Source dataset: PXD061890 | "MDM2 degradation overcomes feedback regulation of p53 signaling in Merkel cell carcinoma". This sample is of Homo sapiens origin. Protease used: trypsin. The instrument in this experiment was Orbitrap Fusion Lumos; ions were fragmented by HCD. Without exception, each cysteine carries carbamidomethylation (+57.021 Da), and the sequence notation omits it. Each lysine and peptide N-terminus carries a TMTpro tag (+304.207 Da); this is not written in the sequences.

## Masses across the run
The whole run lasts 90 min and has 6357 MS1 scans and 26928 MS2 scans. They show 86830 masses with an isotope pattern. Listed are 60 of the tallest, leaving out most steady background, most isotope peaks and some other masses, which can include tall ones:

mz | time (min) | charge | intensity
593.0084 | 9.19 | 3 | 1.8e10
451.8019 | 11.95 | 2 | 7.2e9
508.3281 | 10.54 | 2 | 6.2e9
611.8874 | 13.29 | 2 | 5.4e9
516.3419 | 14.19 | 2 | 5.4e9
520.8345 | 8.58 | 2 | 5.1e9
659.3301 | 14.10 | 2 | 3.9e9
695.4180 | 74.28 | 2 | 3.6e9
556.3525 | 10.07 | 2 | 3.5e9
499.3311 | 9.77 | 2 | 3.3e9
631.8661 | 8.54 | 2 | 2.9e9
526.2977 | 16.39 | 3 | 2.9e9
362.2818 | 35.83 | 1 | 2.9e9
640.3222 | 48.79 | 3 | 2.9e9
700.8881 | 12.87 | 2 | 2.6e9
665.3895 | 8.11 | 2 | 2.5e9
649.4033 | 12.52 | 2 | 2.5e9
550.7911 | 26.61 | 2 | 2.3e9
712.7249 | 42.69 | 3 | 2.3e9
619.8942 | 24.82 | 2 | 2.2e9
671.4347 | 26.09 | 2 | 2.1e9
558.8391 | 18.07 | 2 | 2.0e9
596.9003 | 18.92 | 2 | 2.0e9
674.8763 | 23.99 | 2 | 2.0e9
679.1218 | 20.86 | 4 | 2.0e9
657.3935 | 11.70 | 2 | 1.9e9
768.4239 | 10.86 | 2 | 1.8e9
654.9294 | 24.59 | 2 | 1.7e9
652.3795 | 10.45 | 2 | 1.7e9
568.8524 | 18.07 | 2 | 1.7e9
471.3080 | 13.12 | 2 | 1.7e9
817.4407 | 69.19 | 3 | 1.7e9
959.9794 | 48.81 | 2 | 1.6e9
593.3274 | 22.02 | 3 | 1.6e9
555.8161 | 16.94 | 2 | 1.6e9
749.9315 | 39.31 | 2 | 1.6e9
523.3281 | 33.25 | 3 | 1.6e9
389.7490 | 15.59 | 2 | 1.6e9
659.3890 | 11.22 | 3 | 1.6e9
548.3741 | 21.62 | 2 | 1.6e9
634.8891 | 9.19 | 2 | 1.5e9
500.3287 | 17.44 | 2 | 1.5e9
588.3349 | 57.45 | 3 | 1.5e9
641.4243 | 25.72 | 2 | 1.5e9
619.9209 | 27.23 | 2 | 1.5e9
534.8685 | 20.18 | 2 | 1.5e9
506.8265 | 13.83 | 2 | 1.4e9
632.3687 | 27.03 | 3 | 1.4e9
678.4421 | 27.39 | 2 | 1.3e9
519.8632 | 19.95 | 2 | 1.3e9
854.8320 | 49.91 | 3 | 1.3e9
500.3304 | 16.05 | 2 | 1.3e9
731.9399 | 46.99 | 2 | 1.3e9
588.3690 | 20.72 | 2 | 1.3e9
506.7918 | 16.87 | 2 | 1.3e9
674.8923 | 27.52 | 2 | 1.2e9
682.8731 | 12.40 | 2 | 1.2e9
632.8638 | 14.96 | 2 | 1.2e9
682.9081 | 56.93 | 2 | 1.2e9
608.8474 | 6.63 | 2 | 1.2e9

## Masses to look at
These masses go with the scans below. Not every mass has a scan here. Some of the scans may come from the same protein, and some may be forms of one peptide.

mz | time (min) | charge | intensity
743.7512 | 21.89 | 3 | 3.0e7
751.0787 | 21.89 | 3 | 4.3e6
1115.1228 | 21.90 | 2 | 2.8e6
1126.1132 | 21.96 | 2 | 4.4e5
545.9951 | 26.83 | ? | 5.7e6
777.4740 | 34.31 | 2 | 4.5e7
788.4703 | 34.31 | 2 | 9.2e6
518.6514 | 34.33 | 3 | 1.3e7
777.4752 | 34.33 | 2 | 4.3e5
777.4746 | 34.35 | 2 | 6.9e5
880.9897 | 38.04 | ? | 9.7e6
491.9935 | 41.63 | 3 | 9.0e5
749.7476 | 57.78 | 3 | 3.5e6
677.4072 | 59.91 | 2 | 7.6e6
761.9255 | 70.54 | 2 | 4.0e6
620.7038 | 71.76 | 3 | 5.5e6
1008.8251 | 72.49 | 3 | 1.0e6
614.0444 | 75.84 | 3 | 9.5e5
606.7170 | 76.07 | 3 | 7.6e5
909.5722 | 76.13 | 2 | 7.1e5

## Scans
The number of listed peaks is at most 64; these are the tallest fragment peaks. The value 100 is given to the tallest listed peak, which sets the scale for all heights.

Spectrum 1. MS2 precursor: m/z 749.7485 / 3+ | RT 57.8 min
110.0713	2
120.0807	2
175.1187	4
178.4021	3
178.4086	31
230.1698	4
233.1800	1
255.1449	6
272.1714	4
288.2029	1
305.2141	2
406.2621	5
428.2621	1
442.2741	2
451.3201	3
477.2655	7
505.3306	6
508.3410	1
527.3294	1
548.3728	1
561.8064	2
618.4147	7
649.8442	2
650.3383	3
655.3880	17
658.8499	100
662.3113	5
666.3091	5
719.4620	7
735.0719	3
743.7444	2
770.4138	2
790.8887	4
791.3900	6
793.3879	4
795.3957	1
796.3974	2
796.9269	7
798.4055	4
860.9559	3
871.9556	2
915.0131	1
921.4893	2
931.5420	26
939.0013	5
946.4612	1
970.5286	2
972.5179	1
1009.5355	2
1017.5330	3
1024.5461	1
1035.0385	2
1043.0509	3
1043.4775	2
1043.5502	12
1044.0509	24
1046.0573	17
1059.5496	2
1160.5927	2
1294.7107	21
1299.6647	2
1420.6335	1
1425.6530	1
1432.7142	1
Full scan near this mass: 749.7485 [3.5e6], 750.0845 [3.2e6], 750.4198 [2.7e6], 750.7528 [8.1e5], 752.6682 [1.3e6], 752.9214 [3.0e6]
Possible peptides:
  TVITPDPNLSIDQVGVPR with a sodium ion in place of a proton (+21.982 Da) (unlocalised) [90%]
From: DNA-directed RNA polymerase II subunit RPB1 (POLR2A, P24928)
Explained peaks: 175.1187 = y1; 272.1714 = y2; 428.2621 = y4; 527.3294 = y5; 655.3880 = y6; 770.4138 = y7; 970.5286 = y9; 1294.7107 = y12; 871.9556 = y16^2; 921.4893 = y17^2; 406.2621 = b1; 505.3306 = b2; 618.4147 = b3; 719.4620 = b4; 255.1449 = y2-17; 743.7444 = parent-18^3; 305.2141 = tag ion

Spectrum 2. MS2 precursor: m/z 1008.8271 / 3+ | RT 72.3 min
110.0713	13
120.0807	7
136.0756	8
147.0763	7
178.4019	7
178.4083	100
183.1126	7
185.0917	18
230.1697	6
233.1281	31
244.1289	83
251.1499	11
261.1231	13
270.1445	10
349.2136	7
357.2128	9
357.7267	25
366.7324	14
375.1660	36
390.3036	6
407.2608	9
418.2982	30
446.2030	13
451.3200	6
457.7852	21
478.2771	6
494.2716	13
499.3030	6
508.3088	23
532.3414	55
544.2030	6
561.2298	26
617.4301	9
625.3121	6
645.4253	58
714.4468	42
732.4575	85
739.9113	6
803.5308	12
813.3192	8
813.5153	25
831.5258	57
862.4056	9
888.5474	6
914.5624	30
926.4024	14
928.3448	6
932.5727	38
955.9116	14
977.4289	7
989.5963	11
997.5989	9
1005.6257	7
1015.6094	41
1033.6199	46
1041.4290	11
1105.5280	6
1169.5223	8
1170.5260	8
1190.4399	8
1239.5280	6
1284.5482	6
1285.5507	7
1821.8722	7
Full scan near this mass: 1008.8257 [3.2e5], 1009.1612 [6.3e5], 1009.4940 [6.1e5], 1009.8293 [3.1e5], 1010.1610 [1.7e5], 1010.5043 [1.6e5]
Possible peptides:
  LNLSVTTPYNADFDGDEM(+15.99)NLHLPQ [99%]
From: DNA-directed RNA polymerase II subunit RPB1 (POLR2A, P24928)
Explained peaks: 147.0763 = y1; 244.1289 = y2; 357.2128 = y3; 494.2716 = y4; 1169.5223 = y10; 1284.5482 = y11; 418.2982 = b1; 532.3414 = b2; 645.4253 = b3; 732.4575 = b4; 831.5258 = b5; 932.5727 = b6; 1033.6199 = b7; 1105.5280 = y10-64; 714.4468 = b4-18; 813.5153 = b5-18; 914.5624 = b6-18; 1015.6094 = b7-18; 390.3036 = a1; 617.4301 = a3; 803.5308 = a5; 1005.6257 = a7; 233.1281 = internal-PY-28; 251.1499 = internal-LH; 261.1231 = internal-PY; 375.1660 = internal-PYN; 446.2030 = internal-PYNA; 478.2771 = internal-NLHL; 561.2298 = internal-PYNAD; 110.0713 = H immonium; 120.0807 = F immonium; 136.0756 = Y immonium; 1170.5260 = y10 13C; 1285.5507 = y11 13C

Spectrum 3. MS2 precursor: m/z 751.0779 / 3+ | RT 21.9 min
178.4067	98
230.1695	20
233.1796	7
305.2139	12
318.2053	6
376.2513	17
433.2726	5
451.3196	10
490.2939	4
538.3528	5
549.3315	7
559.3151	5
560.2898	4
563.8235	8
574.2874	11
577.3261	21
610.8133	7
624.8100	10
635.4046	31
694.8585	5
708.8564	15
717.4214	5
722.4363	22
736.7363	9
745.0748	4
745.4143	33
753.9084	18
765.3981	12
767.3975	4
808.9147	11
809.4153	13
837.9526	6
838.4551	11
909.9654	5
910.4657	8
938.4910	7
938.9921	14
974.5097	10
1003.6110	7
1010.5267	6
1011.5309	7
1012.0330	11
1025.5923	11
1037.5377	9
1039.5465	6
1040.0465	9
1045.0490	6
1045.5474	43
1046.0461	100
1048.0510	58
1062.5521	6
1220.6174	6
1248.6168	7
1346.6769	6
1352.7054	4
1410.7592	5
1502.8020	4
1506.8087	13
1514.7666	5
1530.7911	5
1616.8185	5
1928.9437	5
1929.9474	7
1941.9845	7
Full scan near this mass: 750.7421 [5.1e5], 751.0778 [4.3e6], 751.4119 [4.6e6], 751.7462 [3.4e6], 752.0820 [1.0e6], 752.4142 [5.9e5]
Possible peptides:
  AGGSPAPGPETPAISPSK plus a sodium ion in place of a proton (+21.982 Da), site not determined [90%]
From: Deoxyuridine 5'-triphosphate nucleotidohydrolase, mitochondrial (DUT, P33316)
Explained peaks: 451.3196 = y1; 538.3528 = y2; 635.4046 = y3; 318.2053 = y3^2; 722.4363 = y4; 1003.6110 = y7; 1506.8087 = y12; 753.9084 = y12^2; 837.9526 = y14^2; 938.4910 = y17^2; 376.2513 = b1; 433.2726 = b2; 490.2939 = b3; 577.3261 = b4; 745.4143 = b6; 1248.6168 = b11; 1616.8185 = b15; 559.3151 = b4-18; 549.3315 = a4; 717.4214 = a6; 1220.6174 = a11; 745.0748 = parent-18^3; 305.2139 = tag ion; 838.4551 = y14^2 13C; 938.9921 = y17^2 13C

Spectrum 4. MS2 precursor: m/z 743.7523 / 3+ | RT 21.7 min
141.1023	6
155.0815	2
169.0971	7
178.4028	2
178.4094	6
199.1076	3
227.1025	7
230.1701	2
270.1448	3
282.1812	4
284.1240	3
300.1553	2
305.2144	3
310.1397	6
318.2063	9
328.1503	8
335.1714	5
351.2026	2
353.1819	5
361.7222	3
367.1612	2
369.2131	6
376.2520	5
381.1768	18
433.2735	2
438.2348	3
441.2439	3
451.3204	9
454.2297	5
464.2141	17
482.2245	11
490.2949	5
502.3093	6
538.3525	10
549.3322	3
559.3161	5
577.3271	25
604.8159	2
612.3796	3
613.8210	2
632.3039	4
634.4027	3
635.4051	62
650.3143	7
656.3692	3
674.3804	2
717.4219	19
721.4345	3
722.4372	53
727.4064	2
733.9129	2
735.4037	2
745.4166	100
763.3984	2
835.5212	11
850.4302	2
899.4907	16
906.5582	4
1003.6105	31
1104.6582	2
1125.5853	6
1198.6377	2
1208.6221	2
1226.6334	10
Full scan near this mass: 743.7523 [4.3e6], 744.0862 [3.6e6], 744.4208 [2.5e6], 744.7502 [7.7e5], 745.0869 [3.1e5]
Compared with scan 3, the neutral mass is about 21.98 Da lighter. Recurring here: that scan's b4, b6, y1, y2, y3, y3^2, y4 and y7. Shifted by that mass: that scan's b11 to 1226.6334.
Possible peptides:
  AGGSPAPGPETPAISPSK [99%]
From: Deoxyuridine 5'-triphosphate nucleotidohydrolase, mitochondrial (DUT, P33316)
Explained peaks: 451.3204 = y1; 538.3525 = y2; 635.4051 = y3; 318.2063 = y3^2; 722.4372 = y4; 361.7222 = y4^2; 835.5212 = y5; 906.5582 = y6; 1003.6105 = y7; 502.3093 = y7^2; 1104.6582 = y8; 376.2520 = b1; 433.2735 = b2; 490.2949 = b3; 577.3271 = b4; 674.3804 = b5; 745.4166 = b6; 899.4907 = b8; 1125.5853 = b10; 1226.6334 = b11; 733.9129 = y12-18^2; 559.3161 = b4-18; 656.3692 = b5-18; 727.4064 = b6-18; 1208.6221 = b11-18; 549.3322 = a4; 717.4219 = a6; 1198.6377 = a11; 141.1023 = internal-PA-28; 155.0815 = internal-PG; 169.0971 = internal-PA; 199.1076 = internal-TP; 227.1025 = internal-PE; 270.1448 = internal-TPA; 282.1812 = internal-PAI; 284.1240 = internal-GPE; 310.1397 = internal-PET-18; 328.1503 = internal-PET; 353.1819 = internal-SPAP; 369.2131 = internal-PAIS; 381.1768 = internal-PGPE; 482.2245 = internal-PGPET; 305.2144 = tag ion

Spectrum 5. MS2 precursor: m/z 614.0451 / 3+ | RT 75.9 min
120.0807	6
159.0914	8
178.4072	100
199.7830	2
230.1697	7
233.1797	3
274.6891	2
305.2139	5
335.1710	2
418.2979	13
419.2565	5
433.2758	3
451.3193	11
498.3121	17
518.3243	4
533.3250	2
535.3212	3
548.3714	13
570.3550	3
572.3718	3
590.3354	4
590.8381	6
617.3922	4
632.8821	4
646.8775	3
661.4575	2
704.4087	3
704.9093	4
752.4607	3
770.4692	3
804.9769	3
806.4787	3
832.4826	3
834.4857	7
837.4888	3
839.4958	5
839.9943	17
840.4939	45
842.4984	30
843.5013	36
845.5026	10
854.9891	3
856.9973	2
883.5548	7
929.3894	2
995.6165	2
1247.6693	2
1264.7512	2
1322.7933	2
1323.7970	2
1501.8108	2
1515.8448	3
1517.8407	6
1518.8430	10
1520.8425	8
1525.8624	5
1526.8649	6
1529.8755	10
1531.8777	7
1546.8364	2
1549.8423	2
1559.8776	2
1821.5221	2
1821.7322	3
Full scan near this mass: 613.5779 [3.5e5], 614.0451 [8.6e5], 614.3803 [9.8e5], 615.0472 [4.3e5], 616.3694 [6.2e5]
Possible peptides: unassigned

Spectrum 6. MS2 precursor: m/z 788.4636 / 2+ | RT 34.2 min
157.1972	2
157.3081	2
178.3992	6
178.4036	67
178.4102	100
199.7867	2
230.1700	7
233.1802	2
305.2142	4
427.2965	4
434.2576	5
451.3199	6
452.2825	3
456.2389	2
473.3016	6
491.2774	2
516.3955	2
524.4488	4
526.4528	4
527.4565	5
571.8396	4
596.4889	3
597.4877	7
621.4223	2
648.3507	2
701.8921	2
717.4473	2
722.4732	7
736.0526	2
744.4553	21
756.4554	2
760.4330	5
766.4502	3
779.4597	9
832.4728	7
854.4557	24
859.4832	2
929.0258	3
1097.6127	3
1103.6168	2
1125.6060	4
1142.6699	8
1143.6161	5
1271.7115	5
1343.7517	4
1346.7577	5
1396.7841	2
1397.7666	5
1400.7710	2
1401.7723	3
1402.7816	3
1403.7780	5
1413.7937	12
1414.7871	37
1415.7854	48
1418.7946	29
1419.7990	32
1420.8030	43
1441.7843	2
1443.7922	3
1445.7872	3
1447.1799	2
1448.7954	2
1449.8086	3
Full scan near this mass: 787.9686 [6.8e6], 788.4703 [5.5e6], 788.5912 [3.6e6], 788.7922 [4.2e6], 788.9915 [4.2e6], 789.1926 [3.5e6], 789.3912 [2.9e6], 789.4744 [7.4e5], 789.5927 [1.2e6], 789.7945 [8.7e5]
Possible peptides:
  EGLIDTAVK plus a sodium ion in place of a proton (+21.982 Da), site not determined [40%]
From: DNA-directed RNA polymerase II subunit RPB1 (POLR2A, P24928), if the peptide is right
Explained peaks: 451.3199 = y1; 621.4223 = y3; 722.4732 = y4; 859.4832 = y5; 1142.6699 = y8; 571.8396 = y8^2; 434.2576 = b1; 491.2774 = b2; 717.4473 = b4; 854.4557 = b5; 1125.6060 = b8; 1097.6127 = a8; 779.4597 = parent-18^2; 305.2142 = tag ion

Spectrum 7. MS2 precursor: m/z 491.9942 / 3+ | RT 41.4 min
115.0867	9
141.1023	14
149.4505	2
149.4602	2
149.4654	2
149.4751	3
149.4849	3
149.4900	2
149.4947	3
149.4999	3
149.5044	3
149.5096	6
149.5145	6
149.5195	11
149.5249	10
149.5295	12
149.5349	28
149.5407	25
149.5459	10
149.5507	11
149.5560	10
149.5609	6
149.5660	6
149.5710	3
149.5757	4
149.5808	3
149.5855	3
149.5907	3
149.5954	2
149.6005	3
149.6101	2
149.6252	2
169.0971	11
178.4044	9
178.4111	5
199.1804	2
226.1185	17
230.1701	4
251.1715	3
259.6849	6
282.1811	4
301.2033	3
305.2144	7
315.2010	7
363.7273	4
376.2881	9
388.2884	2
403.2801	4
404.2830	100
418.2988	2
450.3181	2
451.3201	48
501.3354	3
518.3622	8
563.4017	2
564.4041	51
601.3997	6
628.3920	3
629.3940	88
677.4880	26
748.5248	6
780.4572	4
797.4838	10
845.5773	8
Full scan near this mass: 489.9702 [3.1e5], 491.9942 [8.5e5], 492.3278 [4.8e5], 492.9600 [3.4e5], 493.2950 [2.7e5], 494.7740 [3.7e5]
Possible peptides:
  VPQPAILK [99%]
From: DNA-directed RNA polymerase II subunit RPB1 (POLR2A, P24928)
Explained peaks: 451.3201 = y1; 564.4041 = y2; 677.4880 = y3; 748.5248 = y4; 845.5773 = y5; 404.2830 = b1; 501.3354 = b2; 629.3940 = b3; 797.4838 = b5; 780.4572 = b5-17; 376.2881 = a1; 601.3997 = a3; 141.1023 = internal-PA-28; 169.0971 = internal-PA; 226.1185 = internal-PQ; 282.1811 = internal-PAI; 305.2144 = tag ion

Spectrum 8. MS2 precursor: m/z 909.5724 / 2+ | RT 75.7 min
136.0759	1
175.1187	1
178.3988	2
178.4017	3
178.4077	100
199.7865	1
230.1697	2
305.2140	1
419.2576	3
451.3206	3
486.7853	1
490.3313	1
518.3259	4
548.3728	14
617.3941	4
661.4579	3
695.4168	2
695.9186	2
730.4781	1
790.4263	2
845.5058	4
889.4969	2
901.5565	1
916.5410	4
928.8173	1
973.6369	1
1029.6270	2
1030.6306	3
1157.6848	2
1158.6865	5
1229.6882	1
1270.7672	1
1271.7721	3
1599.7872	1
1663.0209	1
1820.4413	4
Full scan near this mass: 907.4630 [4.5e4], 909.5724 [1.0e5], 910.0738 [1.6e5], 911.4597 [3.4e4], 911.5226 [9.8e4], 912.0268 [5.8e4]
Possible peptides:
  NVVLDALQLPK [99%]
From: F-box/LRR-repeat protein 18 (FBXL18, Q96ME1)
Explained peaks: 451.3206 = y1; 548.3728 = y2; 661.4579 = y3; 973.6369 = y6; 419.2576 = b1; 518.3259 = b2; 617.3941 = b3; 730.4781 = b4; 845.5058 = b5; 916.5410 = b6; 1029.6270 = b7; 1157.6848 = b8; 1270.7672 = b9; 490.3313 = a2; 305.2140 = tag ion

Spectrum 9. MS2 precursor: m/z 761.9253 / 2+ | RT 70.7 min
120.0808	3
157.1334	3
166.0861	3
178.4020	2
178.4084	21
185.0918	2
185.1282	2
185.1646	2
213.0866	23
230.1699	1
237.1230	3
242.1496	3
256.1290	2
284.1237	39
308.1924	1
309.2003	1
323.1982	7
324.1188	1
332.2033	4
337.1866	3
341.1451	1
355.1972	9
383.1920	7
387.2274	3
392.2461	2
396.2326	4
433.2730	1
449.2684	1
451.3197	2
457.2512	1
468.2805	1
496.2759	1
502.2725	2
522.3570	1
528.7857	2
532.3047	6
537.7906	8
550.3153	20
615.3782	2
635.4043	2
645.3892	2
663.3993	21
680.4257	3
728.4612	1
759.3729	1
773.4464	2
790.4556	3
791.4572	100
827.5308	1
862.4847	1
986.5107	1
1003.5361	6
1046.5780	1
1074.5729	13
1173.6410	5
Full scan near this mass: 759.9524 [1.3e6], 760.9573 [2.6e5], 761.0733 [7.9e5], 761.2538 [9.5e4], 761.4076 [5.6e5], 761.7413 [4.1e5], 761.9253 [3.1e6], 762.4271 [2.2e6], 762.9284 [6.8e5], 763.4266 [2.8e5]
Possible peptides:
  SGTLQPDAVLAF [99%]
From: F-box/LRR-repeat protein 18 (FBXL18, Q96ME1)
Explained peaks: 166.0861 = y1; 237.1230 = y2; 392.2461 = b1; 449.2684 = b2; 550.3153 = b3; 663.3993 = b4; 791.4572 = b5; 1003.5361 = b7; 1074.5729 = b8; 1173.6410 = b9; 532.3047 = b3-18; 645.3892 = b4-18; 773.4464 = b5-18; 986.5107 = b7-17; 635.4043 = a4; 1046.5780 = a8; 157.1334 = internal-LA-28; 185.0918 = internal-PD-28; 185.1282 = internal-LA; 213.0866 = internal-PD; 242.1496 = internal-LQ; 284.1237 = internal-PDA; 341.1451 = internal-QPD; 383.1920 = internal-PDAV; 496.2759 = internal-PDAVL; 120.0808 = F immonium

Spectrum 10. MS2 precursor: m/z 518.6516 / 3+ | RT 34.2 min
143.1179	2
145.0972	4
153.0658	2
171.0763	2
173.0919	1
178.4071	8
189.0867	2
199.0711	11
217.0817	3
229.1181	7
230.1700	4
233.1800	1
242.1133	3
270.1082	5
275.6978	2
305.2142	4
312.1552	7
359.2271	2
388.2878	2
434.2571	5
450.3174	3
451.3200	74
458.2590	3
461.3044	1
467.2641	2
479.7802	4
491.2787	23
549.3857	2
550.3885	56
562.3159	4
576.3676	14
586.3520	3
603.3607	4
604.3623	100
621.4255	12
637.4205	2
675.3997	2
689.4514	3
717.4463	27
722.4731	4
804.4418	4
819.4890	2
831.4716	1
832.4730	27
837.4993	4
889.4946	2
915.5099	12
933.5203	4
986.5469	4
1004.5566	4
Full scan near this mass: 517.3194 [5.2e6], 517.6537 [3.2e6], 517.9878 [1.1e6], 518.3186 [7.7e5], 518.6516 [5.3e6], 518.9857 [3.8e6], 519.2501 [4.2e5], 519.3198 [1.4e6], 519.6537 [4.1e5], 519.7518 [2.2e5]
Possible peptides:
  EGLIDTAVK [99%]
From: DNA-directed RNA polymerase II subunit RPB1 (POLR2A, P24928)
Explained peaks: 451.3200 = y1; 550.3885 = y2; 275.6978 = y2^2; 621.4255 = y3; 722.4731 = y4; 837.4993 = y5; 434.2571 = b1; 491.2787 = b2; 604.3623 = b3; 717.4463 = b4; 832.4730 = b5; 933.5203 = b6; 1004.5566 = b7; 819.4890 = y5-18; 586.3520 = b3-18; 915.5099 = b6-18; 986.5469 = b7-18; 576.3676 = a3; 689.4514 = a4; 145.0972 = internal-TA-28; 173.0919 = internal-TA; 189.0867 = internal-DT-28; 199.0711 = internal-DT-18; 217.0817 = internal-DT; 229.1181 = internal-ID; 305.2142 = tag ion

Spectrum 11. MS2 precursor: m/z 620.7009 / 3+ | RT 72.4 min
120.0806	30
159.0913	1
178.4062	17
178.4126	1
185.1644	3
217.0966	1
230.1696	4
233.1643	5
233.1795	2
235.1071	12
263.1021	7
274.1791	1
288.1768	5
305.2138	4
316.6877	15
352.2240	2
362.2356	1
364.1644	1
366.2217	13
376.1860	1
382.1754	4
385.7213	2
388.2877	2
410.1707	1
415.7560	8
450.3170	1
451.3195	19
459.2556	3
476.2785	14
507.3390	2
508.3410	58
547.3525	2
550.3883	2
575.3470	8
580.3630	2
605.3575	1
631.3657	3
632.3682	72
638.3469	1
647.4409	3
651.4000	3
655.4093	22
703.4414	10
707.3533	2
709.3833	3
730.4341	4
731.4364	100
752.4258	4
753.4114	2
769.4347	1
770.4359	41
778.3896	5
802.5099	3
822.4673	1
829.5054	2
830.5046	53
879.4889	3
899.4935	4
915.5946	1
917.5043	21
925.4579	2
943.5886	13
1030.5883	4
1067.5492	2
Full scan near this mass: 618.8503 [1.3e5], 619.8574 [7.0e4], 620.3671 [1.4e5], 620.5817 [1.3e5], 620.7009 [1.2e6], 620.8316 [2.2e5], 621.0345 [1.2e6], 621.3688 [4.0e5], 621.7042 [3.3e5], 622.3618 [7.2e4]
Possible peptides:
  GNVGVVLFN(+0.98)FGK [99%]
From: Deoxyuridine 5'-triphosphate nucleotidohydrolase, mitochondrial (DUT, P33316)
Explained peaks: 451.3195 = y1; 508.3410 = y2; 655.4093 = y3; 770.4359 = y4; 385.7213 = y4^2; 917.5043 = y5; 459.2556 = y5^2; 1030.5883 = y6; 362.2356 = b1; 476.2785 = b2; 575.3470 = b3; 632.3682 = b4; 731.4364 = b5; 830.5046 = b6; 943.5886 = b7; 752.4258 = y4-18; 753.4114 = y4-17; 547.3525 = a3; 703.4414 = a5; 802.5099 = a6; 915.5946 = a7; 235.1071 = internal-FN(+0.98)-28; 263.1021 = internal-FN(+0.98); 376.1860 = internal-LFN(+0.98); 410.1707 = internal-FN(+0.98)F; 120.0806 = F immonium; 305.2138 = tag ion

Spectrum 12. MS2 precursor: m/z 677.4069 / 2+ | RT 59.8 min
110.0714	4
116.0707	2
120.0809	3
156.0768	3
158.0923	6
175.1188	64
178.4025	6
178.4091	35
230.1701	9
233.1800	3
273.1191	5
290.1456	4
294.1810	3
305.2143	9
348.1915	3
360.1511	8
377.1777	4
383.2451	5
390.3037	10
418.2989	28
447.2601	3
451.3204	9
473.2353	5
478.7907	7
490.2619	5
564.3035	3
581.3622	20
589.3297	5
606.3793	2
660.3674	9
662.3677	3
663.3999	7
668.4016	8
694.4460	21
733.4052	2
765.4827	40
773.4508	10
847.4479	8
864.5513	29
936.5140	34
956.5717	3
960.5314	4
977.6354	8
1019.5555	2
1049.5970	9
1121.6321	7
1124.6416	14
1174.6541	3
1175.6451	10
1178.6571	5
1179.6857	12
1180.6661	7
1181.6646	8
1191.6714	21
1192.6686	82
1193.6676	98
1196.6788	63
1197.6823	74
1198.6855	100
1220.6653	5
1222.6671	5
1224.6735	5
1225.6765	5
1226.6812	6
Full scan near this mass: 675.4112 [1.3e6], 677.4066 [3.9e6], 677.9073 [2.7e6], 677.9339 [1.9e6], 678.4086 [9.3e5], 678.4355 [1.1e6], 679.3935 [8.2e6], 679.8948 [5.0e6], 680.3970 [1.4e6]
Possible peptides:
  LYLAVLSDR [99%]
From: F-box/LRR-repeat protein 18 (FBXL18, Q96ME1)
Explained peaks: 175.1188 = y1; 290.1456 = y2; 377.1777 = y3; 490.2619 = y4; 589.3297 = y5; 660.3674 = y6; 773.4508 = y7; 936.5140 = y8; 418.2989 = b1; 581.3622 = b2; 694.4460 = b3; 765.4827 = b4; 864.5513 = b5; 977.6354 = b6; 1179.6857 = b8; 158.0923 = y1-17; 273.1191 = y2-17; 360.1511 = y3-17; 473.2353 = y4-17; 390.3037 = a1; 668.4016 = parent-18^2; 348.1915 = internal-YLA; 447.2601 = internal-YLAV; 305.2143 = tag ion

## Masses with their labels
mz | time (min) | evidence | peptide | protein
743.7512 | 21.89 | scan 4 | AGGSPAPGPETPAISPSK | DUT
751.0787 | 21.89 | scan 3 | AGGSPAPGPETPAISPSK + a sodium ion in place of a proton (+21.982 Da) (site open) | DUT
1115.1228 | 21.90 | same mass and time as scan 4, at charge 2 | AGGSPAPGPETPAISPSK | DUT
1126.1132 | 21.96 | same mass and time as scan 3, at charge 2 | AGGSPAPGPETPAISPSK with a sodium ion in place of a proton (+21.982 Da); the site is not settled | DUT
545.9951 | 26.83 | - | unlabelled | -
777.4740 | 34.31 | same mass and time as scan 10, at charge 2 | EGLIDTAVK | POLR2A
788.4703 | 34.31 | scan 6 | EGLIDTAVK and a sodium ion in place of a proton (+21.982 Da), position not fixed by the fragments (only a guess) | POLR2A, if the peptide is right
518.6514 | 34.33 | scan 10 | EGLIDTAVK | POLR2A
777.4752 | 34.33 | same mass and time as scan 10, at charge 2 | EGLIDTAVK | POLR2A
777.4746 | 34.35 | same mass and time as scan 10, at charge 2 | EGLIDTAVK | POLR2A
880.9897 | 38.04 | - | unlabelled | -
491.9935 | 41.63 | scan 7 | VPQPAILK | POLR2A
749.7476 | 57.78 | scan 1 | TVITPDPNLSIDQVGVPR with a sodium ion in place of a proton (+21.982 Da); the site is not settled | POLR2A
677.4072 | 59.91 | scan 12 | LYLAVLSDR | FBXL18
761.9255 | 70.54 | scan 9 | SGTLQPDAVLAF | FBXL18
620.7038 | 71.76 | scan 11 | GNVGVVLFN(+0.98)FGK | DUT
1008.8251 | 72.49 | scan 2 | LNLSVTTPYNADFDGDEM(+15.99)NLHLPQ | POLR2A
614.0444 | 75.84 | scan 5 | unlabelled | -
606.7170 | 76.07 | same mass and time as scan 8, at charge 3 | NVVLDALQLPK | FBXL18
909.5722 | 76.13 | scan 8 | NVVLDALQLPK | FBXL18

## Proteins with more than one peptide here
- Scans 1, 2, 7 and 10: 4 peptides of DNA-directed RNA polymerase II subunit RPB1 (POLR2A, P24928). These scans cover residues 365-382, 484-507, 574-581 and 845-853 of its 1970 residues. Scan 6 may belong here too.
- Scans 3, 4 and 11: 2 peptides of Deoxyuridine 5'-triphosphate nucleotidohydrolase, mitochondrial (DUT, P33316). These scans cover residues 85-102 and 195-206 of its 252 residues.
- Scans 8, 9 and 12: 3 peptides of F-box/LRR-repeat protein 18 (FBXL18, Q96ME1). These scans cover residues 249-257, 289-299 and 625-636 of its 718 residues.